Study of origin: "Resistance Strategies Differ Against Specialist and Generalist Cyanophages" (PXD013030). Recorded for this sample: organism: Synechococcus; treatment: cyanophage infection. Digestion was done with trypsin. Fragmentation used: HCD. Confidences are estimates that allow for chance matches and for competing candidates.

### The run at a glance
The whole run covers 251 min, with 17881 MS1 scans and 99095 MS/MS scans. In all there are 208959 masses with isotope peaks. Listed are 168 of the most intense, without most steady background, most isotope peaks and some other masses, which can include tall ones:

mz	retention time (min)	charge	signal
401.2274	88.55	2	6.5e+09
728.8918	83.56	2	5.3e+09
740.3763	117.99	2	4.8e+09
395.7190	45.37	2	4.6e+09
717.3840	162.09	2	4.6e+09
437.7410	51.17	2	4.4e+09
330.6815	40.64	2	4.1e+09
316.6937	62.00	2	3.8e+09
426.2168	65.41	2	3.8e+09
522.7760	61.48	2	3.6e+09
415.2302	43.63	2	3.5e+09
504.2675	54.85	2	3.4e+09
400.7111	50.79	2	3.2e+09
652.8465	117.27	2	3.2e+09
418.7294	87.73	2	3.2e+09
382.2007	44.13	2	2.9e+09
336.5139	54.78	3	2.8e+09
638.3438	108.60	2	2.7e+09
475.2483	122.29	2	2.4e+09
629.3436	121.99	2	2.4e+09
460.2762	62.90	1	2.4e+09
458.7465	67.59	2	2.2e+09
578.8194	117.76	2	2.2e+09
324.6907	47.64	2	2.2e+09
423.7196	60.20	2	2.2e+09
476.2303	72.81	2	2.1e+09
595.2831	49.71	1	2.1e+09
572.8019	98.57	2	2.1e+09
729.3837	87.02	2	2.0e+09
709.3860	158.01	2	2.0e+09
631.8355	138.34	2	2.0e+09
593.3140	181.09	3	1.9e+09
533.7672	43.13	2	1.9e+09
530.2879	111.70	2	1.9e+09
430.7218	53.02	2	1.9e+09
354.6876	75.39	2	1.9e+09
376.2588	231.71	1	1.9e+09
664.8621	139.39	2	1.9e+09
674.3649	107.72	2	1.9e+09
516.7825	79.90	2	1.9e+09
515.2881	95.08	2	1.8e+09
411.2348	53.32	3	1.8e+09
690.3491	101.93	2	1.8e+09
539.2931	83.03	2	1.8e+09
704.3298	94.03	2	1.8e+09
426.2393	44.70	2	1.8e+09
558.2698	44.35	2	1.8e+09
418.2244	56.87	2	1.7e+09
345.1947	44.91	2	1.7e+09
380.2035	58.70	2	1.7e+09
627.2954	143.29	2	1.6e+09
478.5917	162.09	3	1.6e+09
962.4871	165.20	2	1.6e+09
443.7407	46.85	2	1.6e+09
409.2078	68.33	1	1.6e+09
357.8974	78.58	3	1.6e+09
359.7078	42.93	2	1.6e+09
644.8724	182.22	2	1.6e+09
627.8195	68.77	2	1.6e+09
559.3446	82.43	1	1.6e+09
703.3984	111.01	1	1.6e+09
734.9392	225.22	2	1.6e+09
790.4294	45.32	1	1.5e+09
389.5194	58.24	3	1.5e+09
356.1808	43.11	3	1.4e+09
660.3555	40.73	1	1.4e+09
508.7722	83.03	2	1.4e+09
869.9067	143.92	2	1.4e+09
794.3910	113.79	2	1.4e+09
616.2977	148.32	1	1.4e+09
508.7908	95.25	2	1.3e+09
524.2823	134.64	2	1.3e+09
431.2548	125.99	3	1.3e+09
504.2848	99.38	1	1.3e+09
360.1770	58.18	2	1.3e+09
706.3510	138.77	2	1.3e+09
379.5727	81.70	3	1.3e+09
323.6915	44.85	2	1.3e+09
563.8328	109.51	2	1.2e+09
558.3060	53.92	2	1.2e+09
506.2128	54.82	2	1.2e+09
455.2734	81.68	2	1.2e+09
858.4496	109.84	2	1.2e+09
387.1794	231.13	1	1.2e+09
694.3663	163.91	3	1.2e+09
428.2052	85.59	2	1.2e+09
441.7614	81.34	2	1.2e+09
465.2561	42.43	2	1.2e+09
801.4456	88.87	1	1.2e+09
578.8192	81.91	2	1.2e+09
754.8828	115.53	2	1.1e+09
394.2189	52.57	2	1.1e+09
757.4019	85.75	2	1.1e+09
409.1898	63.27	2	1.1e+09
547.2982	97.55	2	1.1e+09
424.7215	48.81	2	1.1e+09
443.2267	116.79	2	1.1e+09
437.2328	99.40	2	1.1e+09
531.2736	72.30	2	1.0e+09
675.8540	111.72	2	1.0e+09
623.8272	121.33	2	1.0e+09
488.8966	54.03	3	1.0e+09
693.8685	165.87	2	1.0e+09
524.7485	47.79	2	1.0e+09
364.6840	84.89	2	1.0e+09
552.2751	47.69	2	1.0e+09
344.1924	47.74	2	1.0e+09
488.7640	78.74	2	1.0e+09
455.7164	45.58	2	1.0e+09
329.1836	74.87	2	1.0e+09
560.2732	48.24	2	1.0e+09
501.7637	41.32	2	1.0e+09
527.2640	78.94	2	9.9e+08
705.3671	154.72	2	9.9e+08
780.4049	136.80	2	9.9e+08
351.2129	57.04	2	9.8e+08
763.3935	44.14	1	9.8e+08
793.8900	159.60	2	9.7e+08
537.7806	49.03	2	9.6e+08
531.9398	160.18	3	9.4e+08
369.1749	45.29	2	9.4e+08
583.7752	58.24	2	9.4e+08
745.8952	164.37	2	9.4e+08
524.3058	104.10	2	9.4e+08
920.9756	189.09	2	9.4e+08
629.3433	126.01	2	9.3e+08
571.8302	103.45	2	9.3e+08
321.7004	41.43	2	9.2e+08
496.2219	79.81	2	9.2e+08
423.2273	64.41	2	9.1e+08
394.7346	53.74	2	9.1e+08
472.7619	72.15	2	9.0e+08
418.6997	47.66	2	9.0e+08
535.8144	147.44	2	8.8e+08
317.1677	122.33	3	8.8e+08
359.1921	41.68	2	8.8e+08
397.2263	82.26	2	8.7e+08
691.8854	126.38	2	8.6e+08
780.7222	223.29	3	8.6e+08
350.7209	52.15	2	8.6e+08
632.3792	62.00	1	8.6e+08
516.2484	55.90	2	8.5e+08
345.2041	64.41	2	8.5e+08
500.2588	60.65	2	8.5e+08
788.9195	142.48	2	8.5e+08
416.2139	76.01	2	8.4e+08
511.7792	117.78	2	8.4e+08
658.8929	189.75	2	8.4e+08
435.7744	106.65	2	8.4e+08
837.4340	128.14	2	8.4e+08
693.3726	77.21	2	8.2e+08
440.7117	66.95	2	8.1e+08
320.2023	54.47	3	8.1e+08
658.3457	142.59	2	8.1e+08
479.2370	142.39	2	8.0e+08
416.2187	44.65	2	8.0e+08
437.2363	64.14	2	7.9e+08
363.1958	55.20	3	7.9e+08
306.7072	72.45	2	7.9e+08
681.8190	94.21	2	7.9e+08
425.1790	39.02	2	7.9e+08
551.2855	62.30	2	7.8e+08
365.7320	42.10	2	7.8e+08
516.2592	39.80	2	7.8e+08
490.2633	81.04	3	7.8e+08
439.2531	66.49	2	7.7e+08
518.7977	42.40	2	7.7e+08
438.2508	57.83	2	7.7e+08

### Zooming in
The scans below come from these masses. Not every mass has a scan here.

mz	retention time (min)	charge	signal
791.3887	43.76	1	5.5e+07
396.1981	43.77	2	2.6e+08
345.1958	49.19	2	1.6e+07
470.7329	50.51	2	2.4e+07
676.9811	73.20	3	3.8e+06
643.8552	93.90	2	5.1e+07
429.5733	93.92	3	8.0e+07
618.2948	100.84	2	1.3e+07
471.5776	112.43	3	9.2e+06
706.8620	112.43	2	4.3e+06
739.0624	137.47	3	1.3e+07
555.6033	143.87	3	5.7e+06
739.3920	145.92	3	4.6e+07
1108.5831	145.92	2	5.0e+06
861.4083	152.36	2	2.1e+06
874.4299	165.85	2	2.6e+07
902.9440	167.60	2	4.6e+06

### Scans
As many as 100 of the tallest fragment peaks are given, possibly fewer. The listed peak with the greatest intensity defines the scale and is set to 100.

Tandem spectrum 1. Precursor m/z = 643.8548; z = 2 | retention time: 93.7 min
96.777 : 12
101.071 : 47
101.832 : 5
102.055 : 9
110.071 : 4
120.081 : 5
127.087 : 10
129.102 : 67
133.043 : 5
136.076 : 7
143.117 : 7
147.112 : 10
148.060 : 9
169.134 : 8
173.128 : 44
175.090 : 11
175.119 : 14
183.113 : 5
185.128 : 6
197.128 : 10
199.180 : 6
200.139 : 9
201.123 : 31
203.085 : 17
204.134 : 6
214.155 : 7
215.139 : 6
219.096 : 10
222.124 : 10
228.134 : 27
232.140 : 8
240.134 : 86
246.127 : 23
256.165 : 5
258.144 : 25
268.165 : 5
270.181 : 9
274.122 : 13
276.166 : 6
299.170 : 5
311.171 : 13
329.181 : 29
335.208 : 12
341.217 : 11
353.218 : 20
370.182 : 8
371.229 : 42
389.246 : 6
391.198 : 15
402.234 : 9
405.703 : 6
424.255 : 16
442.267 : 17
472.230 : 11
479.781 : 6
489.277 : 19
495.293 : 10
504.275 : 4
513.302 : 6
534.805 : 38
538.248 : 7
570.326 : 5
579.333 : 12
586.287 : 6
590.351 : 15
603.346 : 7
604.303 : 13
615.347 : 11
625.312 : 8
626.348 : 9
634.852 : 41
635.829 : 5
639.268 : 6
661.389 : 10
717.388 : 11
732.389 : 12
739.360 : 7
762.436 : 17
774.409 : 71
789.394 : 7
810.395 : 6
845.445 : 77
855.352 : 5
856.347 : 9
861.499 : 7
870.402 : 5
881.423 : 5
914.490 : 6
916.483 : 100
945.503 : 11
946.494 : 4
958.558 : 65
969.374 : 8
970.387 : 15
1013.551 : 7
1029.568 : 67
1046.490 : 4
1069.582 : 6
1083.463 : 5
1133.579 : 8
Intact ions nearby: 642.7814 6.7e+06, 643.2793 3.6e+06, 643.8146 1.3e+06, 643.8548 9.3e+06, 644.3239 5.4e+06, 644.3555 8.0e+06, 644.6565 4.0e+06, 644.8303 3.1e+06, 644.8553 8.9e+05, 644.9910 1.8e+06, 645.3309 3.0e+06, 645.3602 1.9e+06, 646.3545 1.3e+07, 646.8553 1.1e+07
Sequence: EKLAAGLDNVTR
Certainty: 99%
Competing matches: none
Fragment matches:
175.119 y1
276.166 y2
489.277 y4
604.303 y5
717.388 y6
774.409 y7
845.445 y8
916.483 y9
1029.568 y10
579.333 y11^2
258.144 b2
371.229 b3
442.267 b4
513.302 b5
570.326 b6
240.134 b2-H2O
353.218 b3-H2O
424.255 b4-H2O
495.293 b5-H2O
102.055 a1
634.852 parent-H2O^2
173.128 int VT-CO
183.113 int VT-H2O
185.128 int LA
201.123 int VT
256.165 int LAA

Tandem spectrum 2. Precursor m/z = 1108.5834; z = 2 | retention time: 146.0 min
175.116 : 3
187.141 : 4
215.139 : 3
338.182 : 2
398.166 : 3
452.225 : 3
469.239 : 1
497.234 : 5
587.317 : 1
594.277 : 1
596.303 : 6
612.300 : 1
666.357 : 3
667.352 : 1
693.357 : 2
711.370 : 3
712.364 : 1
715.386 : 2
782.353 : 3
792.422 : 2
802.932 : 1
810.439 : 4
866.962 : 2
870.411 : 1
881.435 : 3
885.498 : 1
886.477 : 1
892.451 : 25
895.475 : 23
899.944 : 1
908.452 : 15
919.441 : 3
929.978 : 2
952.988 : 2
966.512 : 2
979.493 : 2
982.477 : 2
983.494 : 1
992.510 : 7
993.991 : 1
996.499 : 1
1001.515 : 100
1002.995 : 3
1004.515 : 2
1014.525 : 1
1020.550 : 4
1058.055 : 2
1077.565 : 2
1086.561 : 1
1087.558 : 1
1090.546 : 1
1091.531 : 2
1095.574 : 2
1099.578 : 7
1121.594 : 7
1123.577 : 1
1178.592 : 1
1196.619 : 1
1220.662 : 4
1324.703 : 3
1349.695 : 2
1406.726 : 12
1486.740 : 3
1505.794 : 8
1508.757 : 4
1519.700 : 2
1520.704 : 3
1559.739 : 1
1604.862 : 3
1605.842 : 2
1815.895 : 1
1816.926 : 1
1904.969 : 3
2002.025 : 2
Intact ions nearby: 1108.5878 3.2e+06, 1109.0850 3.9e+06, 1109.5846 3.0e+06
Sequence: TLPN[Deamidated]GQVVGEVTKPETINYR
Certainty: 99%
Competing matches: none
Fragment matches:
338.182 y2
452.225 y3
666.357 y5
892.451 y7
1020.550 y8
1121.594 y9
1220.662 y10
1349.695 y11
1406.726 y12
1505.794 y13
1604.862 y14
802.932 y14^2
866.962 y15^2
895.475 y16^2
1904.969 y17
952.988 y17^2
2002.025 y18
1001.515 y18^2
1058.055 y19^2
215.139 b2
612.300 b6
711.370 b7
810.439 b8
996.499 b10
1095.574 b11
1196.619 b12
1324.703 b13
886.477 y16-H2O^2
992.510 y18-H2O^2
693.357 b7-H2O
792.422 b8-H2O
1077.565 b11-H2O
1099.578 parent-H2O^2
398.166 int PN[Deamidated]GQ
497.234 int PN[Deamidated]GQV
596.303 int PN[Deamidated]GQVV

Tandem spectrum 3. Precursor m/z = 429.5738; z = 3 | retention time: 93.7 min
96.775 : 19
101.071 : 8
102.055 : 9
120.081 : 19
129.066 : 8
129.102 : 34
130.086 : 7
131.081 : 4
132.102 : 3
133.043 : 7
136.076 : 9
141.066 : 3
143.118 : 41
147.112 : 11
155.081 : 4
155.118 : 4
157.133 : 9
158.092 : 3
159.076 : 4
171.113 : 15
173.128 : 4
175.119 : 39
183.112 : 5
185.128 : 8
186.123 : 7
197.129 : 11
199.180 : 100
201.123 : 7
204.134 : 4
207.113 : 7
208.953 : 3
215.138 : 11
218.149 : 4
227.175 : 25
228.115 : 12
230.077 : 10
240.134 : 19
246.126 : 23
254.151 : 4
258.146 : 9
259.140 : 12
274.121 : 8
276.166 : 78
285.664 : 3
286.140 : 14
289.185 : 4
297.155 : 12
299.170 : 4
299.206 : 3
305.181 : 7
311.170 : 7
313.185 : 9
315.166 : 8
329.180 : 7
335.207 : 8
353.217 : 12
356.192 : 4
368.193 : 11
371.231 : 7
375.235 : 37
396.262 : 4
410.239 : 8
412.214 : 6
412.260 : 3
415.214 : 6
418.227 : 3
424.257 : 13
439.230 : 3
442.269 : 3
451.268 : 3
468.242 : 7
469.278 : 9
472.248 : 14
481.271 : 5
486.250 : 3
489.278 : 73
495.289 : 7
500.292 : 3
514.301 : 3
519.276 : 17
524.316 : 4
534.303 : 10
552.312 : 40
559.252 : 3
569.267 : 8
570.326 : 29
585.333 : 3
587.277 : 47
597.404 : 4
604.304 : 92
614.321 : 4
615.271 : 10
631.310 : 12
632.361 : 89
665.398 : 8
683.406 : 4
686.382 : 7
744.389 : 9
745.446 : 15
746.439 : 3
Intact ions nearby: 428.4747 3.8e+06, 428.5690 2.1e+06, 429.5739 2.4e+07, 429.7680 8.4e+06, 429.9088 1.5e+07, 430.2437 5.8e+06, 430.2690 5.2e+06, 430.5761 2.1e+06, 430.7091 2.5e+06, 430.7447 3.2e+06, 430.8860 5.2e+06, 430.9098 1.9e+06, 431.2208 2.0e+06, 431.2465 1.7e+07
Same neutral mass as scan 1, in a different charge state and at about the same time. Shared peaks include scan 1's b2, b3, b4, b6, y1, y2, y4 and y5.
Sequence: EKLAAGLDNVTR
Certainty: 99%
Competing matches: none
Fragment matches:
175.119 y1
276.166 y2
375.235 y3
489.278 y4
604.304 y5
258.146 b2
371.231 b3
442.269 b4
570.326 b6
285.664 b6^2
683.406 b7
158.092 y1-NH3
259.140 y2-NH3
472.248 y4-NH3
587.277 y5-NH3
240.134 b2-H2O
353.217 b3-H2O
424.257 b4-H2O
495.289 b5-H2O
552.312 b6-H2O
665.398 b7-H2O
102.055 a1
101.071 int AG-CO
129.066 int AG
143.118 int GL-CO
157.133 int LA-CO
171.113 int GL
173.128 int VT-CO
183.112 int VT-H2O
185.128 int LA
201.123 int VT
230.077 int DN
286.140 int GLD
297.155 int NVT-H2O
313.185 int LAAG
315.166 int NVT

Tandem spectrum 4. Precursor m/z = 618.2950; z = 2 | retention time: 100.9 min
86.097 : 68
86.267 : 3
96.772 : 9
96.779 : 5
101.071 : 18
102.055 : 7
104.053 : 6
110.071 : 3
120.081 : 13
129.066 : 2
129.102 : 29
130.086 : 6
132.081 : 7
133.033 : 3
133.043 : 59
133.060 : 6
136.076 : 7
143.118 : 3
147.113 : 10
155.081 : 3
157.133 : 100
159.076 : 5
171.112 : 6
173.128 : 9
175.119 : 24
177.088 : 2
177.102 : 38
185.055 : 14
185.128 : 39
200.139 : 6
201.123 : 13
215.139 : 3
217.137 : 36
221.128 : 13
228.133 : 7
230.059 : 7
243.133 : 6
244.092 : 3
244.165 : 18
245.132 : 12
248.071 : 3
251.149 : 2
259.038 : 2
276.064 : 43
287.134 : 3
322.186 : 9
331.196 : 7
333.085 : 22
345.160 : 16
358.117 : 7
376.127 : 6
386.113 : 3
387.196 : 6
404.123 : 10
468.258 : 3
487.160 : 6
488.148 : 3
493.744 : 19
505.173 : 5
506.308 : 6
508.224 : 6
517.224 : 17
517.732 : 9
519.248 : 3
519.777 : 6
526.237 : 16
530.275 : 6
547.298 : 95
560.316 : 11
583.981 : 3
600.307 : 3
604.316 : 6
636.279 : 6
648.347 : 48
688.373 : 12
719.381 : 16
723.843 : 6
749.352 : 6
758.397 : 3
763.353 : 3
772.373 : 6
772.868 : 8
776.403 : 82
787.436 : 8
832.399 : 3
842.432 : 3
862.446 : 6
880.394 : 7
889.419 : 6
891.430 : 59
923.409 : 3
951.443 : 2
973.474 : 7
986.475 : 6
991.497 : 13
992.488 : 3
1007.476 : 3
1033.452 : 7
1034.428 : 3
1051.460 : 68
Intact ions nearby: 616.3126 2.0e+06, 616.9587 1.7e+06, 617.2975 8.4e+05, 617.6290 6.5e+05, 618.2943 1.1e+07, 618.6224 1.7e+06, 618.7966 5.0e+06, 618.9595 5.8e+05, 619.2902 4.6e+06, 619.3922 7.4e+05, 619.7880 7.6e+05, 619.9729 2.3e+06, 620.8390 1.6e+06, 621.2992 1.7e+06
Sequence: AIC[Carbamidomethyl]DGATPQFR
Certainty: 99%
Competing matches: none
Fragment matches:
175.119 y1
322.186 y2
547.298 y4
648.347 y5
719.381 y6
776.403 y7
891.430 y8
1051.460 y9
526.237 y9^2
185.128 b2
345.160 b3
530.275 y4-NH3
758.397 y7-H2O
1033.452 y9-H2O
1034.428 y9-NH3
517.224 y9-H2O^2
157.133 a2
129.066 int GA
244.092 int DGA
248.071 int C[Carbamidomethyl]D-CO
276.064 int C[Carbamidomethyl]D
333.085 int C[Carbamidomethyl]DG
404.123 int C[Carbamidomethyl]DGA
86.097 Imm-L/I
101.071 Imm-Q
120.081 Imm-F
133.043 Imm-C(cam)

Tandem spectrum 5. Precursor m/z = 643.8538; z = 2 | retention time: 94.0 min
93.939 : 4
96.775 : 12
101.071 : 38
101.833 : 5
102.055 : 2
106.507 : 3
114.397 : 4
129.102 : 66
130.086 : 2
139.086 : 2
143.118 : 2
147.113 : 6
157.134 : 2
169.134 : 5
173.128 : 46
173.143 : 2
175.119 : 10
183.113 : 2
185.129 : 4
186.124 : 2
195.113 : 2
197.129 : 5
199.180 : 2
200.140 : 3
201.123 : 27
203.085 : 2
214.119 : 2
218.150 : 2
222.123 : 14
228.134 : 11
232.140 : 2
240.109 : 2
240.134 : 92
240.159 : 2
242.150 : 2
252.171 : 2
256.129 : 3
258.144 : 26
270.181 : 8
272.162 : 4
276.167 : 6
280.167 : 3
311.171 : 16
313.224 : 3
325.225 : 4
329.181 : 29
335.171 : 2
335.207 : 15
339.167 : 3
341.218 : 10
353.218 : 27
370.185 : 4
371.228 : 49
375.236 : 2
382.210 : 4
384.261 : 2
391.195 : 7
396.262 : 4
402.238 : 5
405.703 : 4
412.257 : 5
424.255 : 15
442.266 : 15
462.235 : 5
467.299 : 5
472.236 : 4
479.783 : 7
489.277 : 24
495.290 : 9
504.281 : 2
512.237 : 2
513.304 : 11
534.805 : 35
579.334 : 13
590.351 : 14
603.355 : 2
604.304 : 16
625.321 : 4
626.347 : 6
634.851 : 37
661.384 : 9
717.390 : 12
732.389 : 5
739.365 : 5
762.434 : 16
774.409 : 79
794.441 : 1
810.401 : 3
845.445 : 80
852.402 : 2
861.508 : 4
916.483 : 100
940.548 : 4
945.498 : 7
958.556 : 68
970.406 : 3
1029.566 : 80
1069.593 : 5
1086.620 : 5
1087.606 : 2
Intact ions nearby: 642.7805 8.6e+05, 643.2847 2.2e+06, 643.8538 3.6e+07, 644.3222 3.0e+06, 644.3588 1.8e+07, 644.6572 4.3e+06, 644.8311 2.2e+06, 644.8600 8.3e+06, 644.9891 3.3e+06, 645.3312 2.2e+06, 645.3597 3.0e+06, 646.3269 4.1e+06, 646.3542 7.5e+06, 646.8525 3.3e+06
The same precursor as scan 1 and at about the same time. Recurring here: scan 1's y4, y5, y6, y7, y8, y9, y10 and y11^2.
Sequence: EKLAAGLDNVTR
Certainty: 99%
Competing matches: none
Fragment matches:
175.119 y1
276.167 y2
375.236 y3
489.277 y4
604.304 y5
717.390 y6
774.409 y7
845.445 y8
916.483 y9
1029.566 y10
579.334 y11^2
258.144 b2
371.228 b3
442.266 b4
513.304 b5
240.134 b2-H2O
353.218 b3-H2O
424.255 b4-H2O
495.290 b5-H2O
102.055 a1
634.851 parent-H2O^2
157.134 int LA-CO
173.128 int VT-CO
183.113 int VT-H2O
185.129 int LA
186.124 int NV-CO
201.123 int VT
214.119 int NV
242.150 int AGL
313.224 int KLA
384.261 int KLAA

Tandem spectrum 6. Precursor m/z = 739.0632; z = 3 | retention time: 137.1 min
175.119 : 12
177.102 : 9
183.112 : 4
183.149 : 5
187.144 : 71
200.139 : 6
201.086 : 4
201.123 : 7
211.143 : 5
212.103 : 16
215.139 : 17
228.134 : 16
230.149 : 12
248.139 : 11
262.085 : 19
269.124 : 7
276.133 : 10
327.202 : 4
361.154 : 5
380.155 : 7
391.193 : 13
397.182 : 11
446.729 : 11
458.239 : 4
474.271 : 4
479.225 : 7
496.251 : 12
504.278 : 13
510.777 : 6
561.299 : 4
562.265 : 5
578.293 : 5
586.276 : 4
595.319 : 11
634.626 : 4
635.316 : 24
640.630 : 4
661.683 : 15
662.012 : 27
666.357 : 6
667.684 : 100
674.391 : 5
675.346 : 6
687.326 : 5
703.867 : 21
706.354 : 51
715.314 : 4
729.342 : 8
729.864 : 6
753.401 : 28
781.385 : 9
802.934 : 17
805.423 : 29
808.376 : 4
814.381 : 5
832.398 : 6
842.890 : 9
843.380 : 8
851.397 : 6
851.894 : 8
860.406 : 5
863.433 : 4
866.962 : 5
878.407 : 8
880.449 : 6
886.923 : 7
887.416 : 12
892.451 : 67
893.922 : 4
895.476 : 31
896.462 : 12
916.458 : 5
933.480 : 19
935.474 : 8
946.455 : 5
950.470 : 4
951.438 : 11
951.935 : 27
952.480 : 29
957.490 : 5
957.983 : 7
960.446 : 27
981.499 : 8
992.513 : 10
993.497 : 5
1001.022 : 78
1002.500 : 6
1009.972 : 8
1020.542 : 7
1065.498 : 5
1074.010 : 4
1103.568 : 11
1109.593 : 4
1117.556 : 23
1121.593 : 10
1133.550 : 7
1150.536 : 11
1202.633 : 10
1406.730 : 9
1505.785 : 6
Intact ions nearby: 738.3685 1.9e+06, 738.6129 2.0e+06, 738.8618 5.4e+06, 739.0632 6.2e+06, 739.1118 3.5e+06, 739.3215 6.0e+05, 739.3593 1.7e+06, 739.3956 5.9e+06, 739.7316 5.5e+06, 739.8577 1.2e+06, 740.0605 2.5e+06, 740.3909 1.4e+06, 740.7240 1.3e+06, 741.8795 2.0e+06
Relative to scan 2, this peptide measures about 0.98 Da lighter. Shared peaks include that scan's y7, y8, y9, y12, y13, y14^2, y15^2 and y16^2. Shifted by that mass, divided by the ion's charge: scan 2's y18^2 to 1001.022.
Sequence: TLPNGQVVGEVTKPETINYR
Certainty: 99%
Competing matches: none
Fragment matches:
175.119 y1
666.357 y5
892.451 y7
446.729 y7^2
1020.542 y8
510.777 y8^2
1121.593 y9
561.299 y9^2
1406.730 y12
703.867 y12^2
1505.785 y13
753.401 y13^2
802.934 y14^2
866.962 y15^2
895.476 y16^2
1001.022 y18^2
667.684 y18^3
215.139 b2
992.513 y18-NH3^2
187.144 a2
269.124 int PNG
327.202 int QVV
397.182 int PNGQ
496.251 int PNGQV
595.319 int PNGQVV
Probably mixed in: QQLINTHQTHGTDTGSAEVQVAMLSER, charge 4, m/z 738.61; its peaks: y3 391.193, y4 504.278, y5 635.316, y6 706.354, y7 805.423, y8 933.480

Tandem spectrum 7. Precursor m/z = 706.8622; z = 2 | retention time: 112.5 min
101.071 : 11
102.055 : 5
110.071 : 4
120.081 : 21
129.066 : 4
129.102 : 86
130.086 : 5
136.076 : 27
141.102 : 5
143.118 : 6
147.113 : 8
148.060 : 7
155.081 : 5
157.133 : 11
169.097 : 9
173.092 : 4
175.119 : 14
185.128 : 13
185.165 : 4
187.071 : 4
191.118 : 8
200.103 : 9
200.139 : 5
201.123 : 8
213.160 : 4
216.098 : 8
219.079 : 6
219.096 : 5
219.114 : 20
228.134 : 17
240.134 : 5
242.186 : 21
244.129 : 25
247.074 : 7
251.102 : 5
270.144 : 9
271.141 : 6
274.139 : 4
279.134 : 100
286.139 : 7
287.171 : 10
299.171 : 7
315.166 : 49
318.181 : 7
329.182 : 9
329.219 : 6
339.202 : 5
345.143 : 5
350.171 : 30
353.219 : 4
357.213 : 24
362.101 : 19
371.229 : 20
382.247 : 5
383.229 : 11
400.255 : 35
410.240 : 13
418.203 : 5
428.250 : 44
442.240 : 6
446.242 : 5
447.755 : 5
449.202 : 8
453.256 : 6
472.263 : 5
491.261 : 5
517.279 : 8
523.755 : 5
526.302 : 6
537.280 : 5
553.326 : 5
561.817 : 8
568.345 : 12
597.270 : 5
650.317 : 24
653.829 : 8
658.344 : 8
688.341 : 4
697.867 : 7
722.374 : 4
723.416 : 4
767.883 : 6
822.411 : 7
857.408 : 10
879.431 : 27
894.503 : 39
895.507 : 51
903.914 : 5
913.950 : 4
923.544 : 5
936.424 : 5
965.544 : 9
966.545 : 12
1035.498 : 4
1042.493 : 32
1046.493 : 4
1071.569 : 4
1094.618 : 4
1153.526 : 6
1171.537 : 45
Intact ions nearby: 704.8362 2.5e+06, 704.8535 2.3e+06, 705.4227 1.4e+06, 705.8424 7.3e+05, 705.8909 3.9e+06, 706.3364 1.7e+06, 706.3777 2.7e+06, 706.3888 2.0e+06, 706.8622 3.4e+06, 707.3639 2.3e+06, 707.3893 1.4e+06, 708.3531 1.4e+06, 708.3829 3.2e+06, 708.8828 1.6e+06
Sequence: LKEYGGDISQFR
Certainty: 98%
Competing matches: none
Fragment matches:
175.119 y1
537.280 y4
822.411 y7
879.431 y8
1042.493 y9
1171.537 y10
650.317 y11^2
242.186 b2
371.229 b3
1153.526 y10-H2O
353.219 b3-H2O
286.139 int GDI
329.182 int ISQ
101.071 Imm-Q
102.055 Imm-E
120.081 Imm-F
136.076 Imm-Y

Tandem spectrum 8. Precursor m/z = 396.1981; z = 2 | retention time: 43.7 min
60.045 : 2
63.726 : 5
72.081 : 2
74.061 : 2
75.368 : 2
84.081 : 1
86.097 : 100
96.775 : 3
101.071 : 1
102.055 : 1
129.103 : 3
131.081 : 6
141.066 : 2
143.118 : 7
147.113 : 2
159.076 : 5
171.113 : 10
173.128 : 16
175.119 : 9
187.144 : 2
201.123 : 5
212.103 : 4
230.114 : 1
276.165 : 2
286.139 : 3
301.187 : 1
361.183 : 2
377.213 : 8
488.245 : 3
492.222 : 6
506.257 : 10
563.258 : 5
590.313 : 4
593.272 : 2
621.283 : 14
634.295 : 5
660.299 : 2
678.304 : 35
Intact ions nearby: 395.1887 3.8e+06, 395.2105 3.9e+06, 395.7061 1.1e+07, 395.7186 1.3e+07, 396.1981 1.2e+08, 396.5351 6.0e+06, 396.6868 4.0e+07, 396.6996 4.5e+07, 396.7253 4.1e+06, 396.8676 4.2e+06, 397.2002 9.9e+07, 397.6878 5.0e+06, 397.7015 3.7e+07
Sequence: LGDETTR
Certainty: 99%
Competing matches: none
Fragment matches:
175.119 y1
276.165 y2
377.213 y3
506.257 y4
621.283 y5
678.304 y6
171.113 b2
286.139 b3
488.245 y4-H2O
660.299 y6-H2O
143.118 a2
74.061 Imm-T
86.097 Imm-L/I
102.055 Imm-E

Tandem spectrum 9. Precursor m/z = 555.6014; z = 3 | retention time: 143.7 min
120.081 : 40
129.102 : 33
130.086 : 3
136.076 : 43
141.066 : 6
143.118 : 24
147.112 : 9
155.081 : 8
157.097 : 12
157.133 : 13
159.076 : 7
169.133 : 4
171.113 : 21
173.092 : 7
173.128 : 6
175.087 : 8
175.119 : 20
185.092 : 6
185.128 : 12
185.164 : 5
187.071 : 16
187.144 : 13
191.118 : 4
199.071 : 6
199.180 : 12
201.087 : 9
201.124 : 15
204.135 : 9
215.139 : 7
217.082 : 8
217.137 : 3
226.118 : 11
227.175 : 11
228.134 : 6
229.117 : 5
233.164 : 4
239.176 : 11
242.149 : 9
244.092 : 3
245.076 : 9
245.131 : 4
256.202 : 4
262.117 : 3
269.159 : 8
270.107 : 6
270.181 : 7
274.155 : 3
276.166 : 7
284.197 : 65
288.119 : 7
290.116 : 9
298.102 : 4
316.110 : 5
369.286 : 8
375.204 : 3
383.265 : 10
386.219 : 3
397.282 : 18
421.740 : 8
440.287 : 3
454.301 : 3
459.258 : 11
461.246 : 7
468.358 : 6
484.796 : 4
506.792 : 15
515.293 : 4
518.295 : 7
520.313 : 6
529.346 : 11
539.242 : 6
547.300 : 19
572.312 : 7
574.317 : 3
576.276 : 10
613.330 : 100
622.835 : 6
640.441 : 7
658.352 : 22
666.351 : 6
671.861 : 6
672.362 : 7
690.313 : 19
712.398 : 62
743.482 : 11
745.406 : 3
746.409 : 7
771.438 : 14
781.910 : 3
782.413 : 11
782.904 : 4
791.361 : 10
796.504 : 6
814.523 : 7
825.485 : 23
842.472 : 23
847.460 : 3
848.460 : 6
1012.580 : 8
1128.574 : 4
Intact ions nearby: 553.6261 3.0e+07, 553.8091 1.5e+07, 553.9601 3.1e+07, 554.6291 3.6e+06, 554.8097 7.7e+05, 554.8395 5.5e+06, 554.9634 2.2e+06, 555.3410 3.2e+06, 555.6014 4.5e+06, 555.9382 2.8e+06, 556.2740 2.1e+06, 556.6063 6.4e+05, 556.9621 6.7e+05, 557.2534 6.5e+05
Sequence: FNEALADITNDANTR
Certainty: 90%
Competing matches: none
Fragment matches:
175.119 y1
276.166 y2
461.246 y4
576.276 y5
690.313 y6
791.361 y7
262.117 b2
120.081 Imm-F

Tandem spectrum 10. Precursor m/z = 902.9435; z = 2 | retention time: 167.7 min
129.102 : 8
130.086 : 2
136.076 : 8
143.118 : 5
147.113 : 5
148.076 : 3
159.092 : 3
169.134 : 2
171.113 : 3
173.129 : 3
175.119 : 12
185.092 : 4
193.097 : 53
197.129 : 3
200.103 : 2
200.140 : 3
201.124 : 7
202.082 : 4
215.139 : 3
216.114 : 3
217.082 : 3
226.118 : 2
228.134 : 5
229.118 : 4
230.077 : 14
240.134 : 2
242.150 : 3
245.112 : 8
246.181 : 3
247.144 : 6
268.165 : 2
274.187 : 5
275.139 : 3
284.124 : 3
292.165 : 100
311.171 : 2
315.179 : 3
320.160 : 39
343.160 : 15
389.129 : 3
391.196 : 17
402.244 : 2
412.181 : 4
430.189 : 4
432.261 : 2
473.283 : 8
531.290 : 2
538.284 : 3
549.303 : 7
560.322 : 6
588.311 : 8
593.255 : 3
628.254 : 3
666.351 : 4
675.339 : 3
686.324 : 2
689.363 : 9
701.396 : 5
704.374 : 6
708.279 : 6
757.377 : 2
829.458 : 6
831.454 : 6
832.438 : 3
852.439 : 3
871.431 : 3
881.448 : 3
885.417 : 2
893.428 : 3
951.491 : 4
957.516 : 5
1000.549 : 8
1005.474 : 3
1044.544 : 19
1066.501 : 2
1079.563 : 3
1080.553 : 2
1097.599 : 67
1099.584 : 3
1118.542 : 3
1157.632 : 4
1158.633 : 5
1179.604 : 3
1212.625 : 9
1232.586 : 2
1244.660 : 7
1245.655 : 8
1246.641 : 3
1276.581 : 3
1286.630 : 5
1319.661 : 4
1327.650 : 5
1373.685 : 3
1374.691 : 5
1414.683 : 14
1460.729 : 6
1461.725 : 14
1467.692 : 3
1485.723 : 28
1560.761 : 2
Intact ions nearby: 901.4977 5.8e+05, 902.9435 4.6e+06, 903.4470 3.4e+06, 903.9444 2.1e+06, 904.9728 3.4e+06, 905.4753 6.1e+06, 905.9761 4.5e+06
Sequence: [Carbamidomethyl]-YVASDDPPTIEQWVK
Certainty: 70%
Competing matches: none
Fragment matches:
147.113 y1
246.181 y2
432.261 y3
560.322 y4
689.363 y5
1000.549 y8
1097.599 y9
549.303 y9^2
1212.625 y10
1327.650 y11
1414.683 y12
1485.723 y13
320.160 b2
391.196 b3
593.255 b5
708.279 b6
129.102 y1-H2O
130.086 y1-NH3
193.097 a1
292.165 a2
143.118 int VA-CO
171.113 int VA
197.129 int TI-H2O
215.139 int TI
389.129 int ASDD
538.284 int PPTIE
136.076 Imm-Y
159.092 Imm-W

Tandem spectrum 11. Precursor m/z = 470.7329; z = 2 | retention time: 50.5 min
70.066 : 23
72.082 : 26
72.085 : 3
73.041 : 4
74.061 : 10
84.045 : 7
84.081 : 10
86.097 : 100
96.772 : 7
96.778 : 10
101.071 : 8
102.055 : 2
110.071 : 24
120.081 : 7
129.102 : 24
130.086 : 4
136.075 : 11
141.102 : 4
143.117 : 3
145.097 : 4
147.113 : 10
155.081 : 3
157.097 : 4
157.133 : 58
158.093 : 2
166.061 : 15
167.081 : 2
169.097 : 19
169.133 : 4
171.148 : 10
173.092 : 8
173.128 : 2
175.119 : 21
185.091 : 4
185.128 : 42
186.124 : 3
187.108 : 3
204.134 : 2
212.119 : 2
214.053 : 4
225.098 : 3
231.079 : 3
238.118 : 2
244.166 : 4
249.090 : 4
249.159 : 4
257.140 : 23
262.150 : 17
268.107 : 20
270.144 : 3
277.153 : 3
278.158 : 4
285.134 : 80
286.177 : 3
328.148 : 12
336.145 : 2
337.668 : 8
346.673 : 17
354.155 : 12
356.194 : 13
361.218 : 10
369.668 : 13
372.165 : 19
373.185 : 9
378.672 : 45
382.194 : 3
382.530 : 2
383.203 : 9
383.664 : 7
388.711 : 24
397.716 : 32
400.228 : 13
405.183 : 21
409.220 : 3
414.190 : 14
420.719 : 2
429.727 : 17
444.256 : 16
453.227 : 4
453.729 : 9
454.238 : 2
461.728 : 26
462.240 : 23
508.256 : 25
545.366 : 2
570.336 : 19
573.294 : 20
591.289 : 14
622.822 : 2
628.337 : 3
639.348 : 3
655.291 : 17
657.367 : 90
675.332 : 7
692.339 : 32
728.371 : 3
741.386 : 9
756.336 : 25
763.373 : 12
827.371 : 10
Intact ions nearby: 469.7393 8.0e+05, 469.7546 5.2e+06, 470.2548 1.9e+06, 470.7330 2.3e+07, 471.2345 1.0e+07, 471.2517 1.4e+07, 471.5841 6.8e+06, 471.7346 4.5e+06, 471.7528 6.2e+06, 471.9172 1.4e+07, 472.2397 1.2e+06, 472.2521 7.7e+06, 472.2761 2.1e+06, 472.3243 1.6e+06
Sequence: LATM[Oxidation]M[Oxidation]VSR
Certainty: 99%
Competing matches: none
Fragment matches:
175.119 y1
262.150 y2
361.218 y3
508.256 y4
655.291 y5
328.148 y5^2
756.336 y6
378.672 y6^2
827.371 y7
414.190 y7^2
185.128 b2
286.177 b3
158.093 y1-NH3
444.256 y4-CH4SO
591.289 y5-CH4SO
692.339 y6-CH4SO
346.673 y6-CH4SO^2
369.668 y6-H2O^2
763.373 y7-CH4SO
382.194 y7-CH4SO^2
405.183 y7-H2O^2
157.133 a2
461.728 parent-H2O^2
72.082 Imm-V
74.061 Imm-T
86.097 Imm-L/I

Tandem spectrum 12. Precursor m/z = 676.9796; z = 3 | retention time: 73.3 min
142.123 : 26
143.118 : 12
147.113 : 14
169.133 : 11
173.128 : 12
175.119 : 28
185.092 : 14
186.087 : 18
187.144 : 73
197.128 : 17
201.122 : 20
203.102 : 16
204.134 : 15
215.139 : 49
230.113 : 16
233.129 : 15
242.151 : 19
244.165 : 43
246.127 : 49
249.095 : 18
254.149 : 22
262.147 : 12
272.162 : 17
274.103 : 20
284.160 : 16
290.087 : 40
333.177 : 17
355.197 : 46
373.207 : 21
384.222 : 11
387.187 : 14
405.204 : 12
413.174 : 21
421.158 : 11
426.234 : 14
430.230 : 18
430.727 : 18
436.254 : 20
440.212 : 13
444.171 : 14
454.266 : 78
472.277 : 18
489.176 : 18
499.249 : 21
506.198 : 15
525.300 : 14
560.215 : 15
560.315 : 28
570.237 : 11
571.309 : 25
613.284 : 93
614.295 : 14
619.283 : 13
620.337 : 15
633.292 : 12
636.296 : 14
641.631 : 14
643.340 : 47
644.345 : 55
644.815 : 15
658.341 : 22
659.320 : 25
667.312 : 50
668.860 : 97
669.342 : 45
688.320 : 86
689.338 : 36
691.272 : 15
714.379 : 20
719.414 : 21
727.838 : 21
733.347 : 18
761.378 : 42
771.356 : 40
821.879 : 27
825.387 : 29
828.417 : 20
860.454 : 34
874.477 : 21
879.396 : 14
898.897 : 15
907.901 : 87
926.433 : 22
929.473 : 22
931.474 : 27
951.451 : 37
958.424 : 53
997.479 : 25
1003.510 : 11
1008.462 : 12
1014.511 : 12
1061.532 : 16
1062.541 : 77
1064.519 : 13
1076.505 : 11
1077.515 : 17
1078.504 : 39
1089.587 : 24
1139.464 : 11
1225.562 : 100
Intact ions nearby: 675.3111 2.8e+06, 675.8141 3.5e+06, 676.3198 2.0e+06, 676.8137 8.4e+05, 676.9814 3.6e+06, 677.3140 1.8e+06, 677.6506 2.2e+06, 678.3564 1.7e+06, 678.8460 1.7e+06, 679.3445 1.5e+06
Sequence: ITGDTSTQPMATHPGETER
Certainty: 99%
Competing matches: none
Fragment matches:
175.119 y1
405.204 y3
688.320 y6
825.387 y7
926.433 y8
997.479 y9
1225.562 y11
613.284 y11^2
727.838 y13^2
771.356 y14^2
821.879 y15^2
879.396 y16^2
907.901 y17^2
958.424 y18^2
215.139 b2
272.162 b3
387.187 b4
898.897 y17-H2O^2
197.128 b2-H2O
254.149 b3-H2O
187.144 a2
244.165 a3
274.103 int TGD

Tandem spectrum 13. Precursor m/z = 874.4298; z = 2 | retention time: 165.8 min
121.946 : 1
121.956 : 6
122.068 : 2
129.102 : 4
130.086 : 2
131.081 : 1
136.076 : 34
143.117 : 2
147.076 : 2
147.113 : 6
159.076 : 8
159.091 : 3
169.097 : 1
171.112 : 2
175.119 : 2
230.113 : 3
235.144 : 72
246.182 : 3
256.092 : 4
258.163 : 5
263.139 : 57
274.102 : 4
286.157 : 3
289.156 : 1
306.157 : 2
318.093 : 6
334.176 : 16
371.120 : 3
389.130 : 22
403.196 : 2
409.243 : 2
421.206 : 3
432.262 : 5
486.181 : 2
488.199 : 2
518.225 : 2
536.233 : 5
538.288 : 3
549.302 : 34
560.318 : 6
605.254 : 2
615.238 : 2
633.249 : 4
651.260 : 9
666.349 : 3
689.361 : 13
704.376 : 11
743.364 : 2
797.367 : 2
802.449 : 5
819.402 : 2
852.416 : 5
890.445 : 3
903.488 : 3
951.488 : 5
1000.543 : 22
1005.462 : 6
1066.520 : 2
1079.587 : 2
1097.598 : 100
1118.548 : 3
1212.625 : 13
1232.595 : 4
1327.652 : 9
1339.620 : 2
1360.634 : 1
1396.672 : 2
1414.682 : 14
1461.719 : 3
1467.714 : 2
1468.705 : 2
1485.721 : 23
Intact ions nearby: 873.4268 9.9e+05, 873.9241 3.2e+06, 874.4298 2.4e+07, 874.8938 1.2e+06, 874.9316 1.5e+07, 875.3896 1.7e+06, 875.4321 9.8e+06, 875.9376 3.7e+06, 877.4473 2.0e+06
Sequence: YVASDDPPTIEQWVK
Certainty: 99%
Competing matches: none
Fragment matches:
147.113 y1
246.182 y2
432.262 y3
560.318 y4
689.361 y5
802.449 y6
903.488 y7
1000.543 y8
1097.598 y9
549.302 y9^2
1212.625 y10
1327.652 y11
1414.682 y12
1485.721 y13
743.364 y13^2
263.139 b2
334.176 b3
421.206 b4
536.233 b5
651.260 b6
129.102 y1-H2O
130.086 y1-NH3
1079.587 y9-H2O
1396.672 y12-H2O
1467.714 y13-H2O
1468.705 y13-NH3
403.196 b4-H2O
518.225 b5-H2O
633.249 b6-H2O
235.144 a2
131.081 int AS-CO
143.117 int VA-CO
159.076 int AS
171.112 int VA
256.092 int ASD-H2O
274.102 int ASD
286.157 int WV
318.093 int SDD
389.130 int ASDD
409.243 int PPTI
538.288 int PPTIE
666.349 int PPTIEQ
136.076 Imm-Y
159.091 Imm-W

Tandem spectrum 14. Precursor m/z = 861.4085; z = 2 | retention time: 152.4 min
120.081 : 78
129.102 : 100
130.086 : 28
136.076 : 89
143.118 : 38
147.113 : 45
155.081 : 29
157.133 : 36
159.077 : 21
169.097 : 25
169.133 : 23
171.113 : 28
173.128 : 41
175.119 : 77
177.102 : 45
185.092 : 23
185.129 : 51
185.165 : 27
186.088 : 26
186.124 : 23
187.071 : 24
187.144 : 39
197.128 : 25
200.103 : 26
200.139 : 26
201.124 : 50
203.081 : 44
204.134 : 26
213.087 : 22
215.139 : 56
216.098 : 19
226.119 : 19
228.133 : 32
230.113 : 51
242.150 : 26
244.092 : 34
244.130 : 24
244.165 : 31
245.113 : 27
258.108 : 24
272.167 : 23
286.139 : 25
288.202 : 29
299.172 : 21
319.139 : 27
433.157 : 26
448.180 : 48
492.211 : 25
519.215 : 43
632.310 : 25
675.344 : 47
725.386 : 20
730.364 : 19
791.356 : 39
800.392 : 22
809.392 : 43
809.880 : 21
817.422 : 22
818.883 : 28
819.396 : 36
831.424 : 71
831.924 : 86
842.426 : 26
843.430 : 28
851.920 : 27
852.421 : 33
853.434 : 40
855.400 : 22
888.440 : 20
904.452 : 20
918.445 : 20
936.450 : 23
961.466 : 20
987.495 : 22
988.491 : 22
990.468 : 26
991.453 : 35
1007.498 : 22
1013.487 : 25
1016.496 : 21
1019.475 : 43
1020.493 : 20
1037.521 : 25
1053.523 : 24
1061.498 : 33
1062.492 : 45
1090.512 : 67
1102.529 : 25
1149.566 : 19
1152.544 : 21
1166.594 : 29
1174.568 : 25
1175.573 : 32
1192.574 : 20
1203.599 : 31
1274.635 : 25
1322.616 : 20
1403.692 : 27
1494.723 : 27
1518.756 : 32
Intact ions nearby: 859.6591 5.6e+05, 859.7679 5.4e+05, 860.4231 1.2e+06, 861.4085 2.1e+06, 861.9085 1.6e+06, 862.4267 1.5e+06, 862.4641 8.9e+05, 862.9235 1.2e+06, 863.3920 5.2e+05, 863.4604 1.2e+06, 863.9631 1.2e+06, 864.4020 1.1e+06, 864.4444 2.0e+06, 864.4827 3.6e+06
Relative to scan 9, the neutral mass is about 57.02 Da heavier. Recurring here: that scan's y1 and y7. Moved by the same mass: scan 9's b2 to 319.139.
Sequence: [Carbamidomethyl]-FNEALADITNDANTR
Certainty: 75%
Competing matches: none
Fragment matches:
175.119 y1
791.356 y7
904.452 y8
1019.475 y9
1090.512 y10
1203.599 y11
1274.635 y12
1403.692 y13
319.139 b2
448.180 b3
519.215 b4
632.310 b5
177.102 a1
120.081 Imm-F

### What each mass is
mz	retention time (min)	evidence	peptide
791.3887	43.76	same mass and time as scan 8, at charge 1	LGDETTR
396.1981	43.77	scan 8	LGDETTR
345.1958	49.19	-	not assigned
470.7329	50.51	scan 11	LATM[Oxidation]M[Oxidation]VSR
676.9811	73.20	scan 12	ITGDTSTQPMATHPGETER
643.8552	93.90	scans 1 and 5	EKLAAGLDNVTR
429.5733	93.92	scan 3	EKLAAGLDNVTR
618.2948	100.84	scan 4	AIC[Carbamidomethyl]DGATPQFR
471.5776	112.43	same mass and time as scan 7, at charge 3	LKEYGGDISQFR
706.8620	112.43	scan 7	LKEYGGDISQFR
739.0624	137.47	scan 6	TLPNGQVVGEVTKPETINYR
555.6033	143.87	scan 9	FNEALADITNDANTR
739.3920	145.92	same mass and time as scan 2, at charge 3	TLPN[Deamidated]GQVVGEVTKPETINYR
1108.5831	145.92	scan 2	TLPN[Deamidated]GQVVGEVTKPETINYR
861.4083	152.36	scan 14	[Carbamidomethyl]-FNEALADITNDANTR (uncertain)
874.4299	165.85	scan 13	YVASDDPPTIEQWVK
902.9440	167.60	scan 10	[Carbamidomethyl]-YVASDDPPTIEQWVK (uncertain)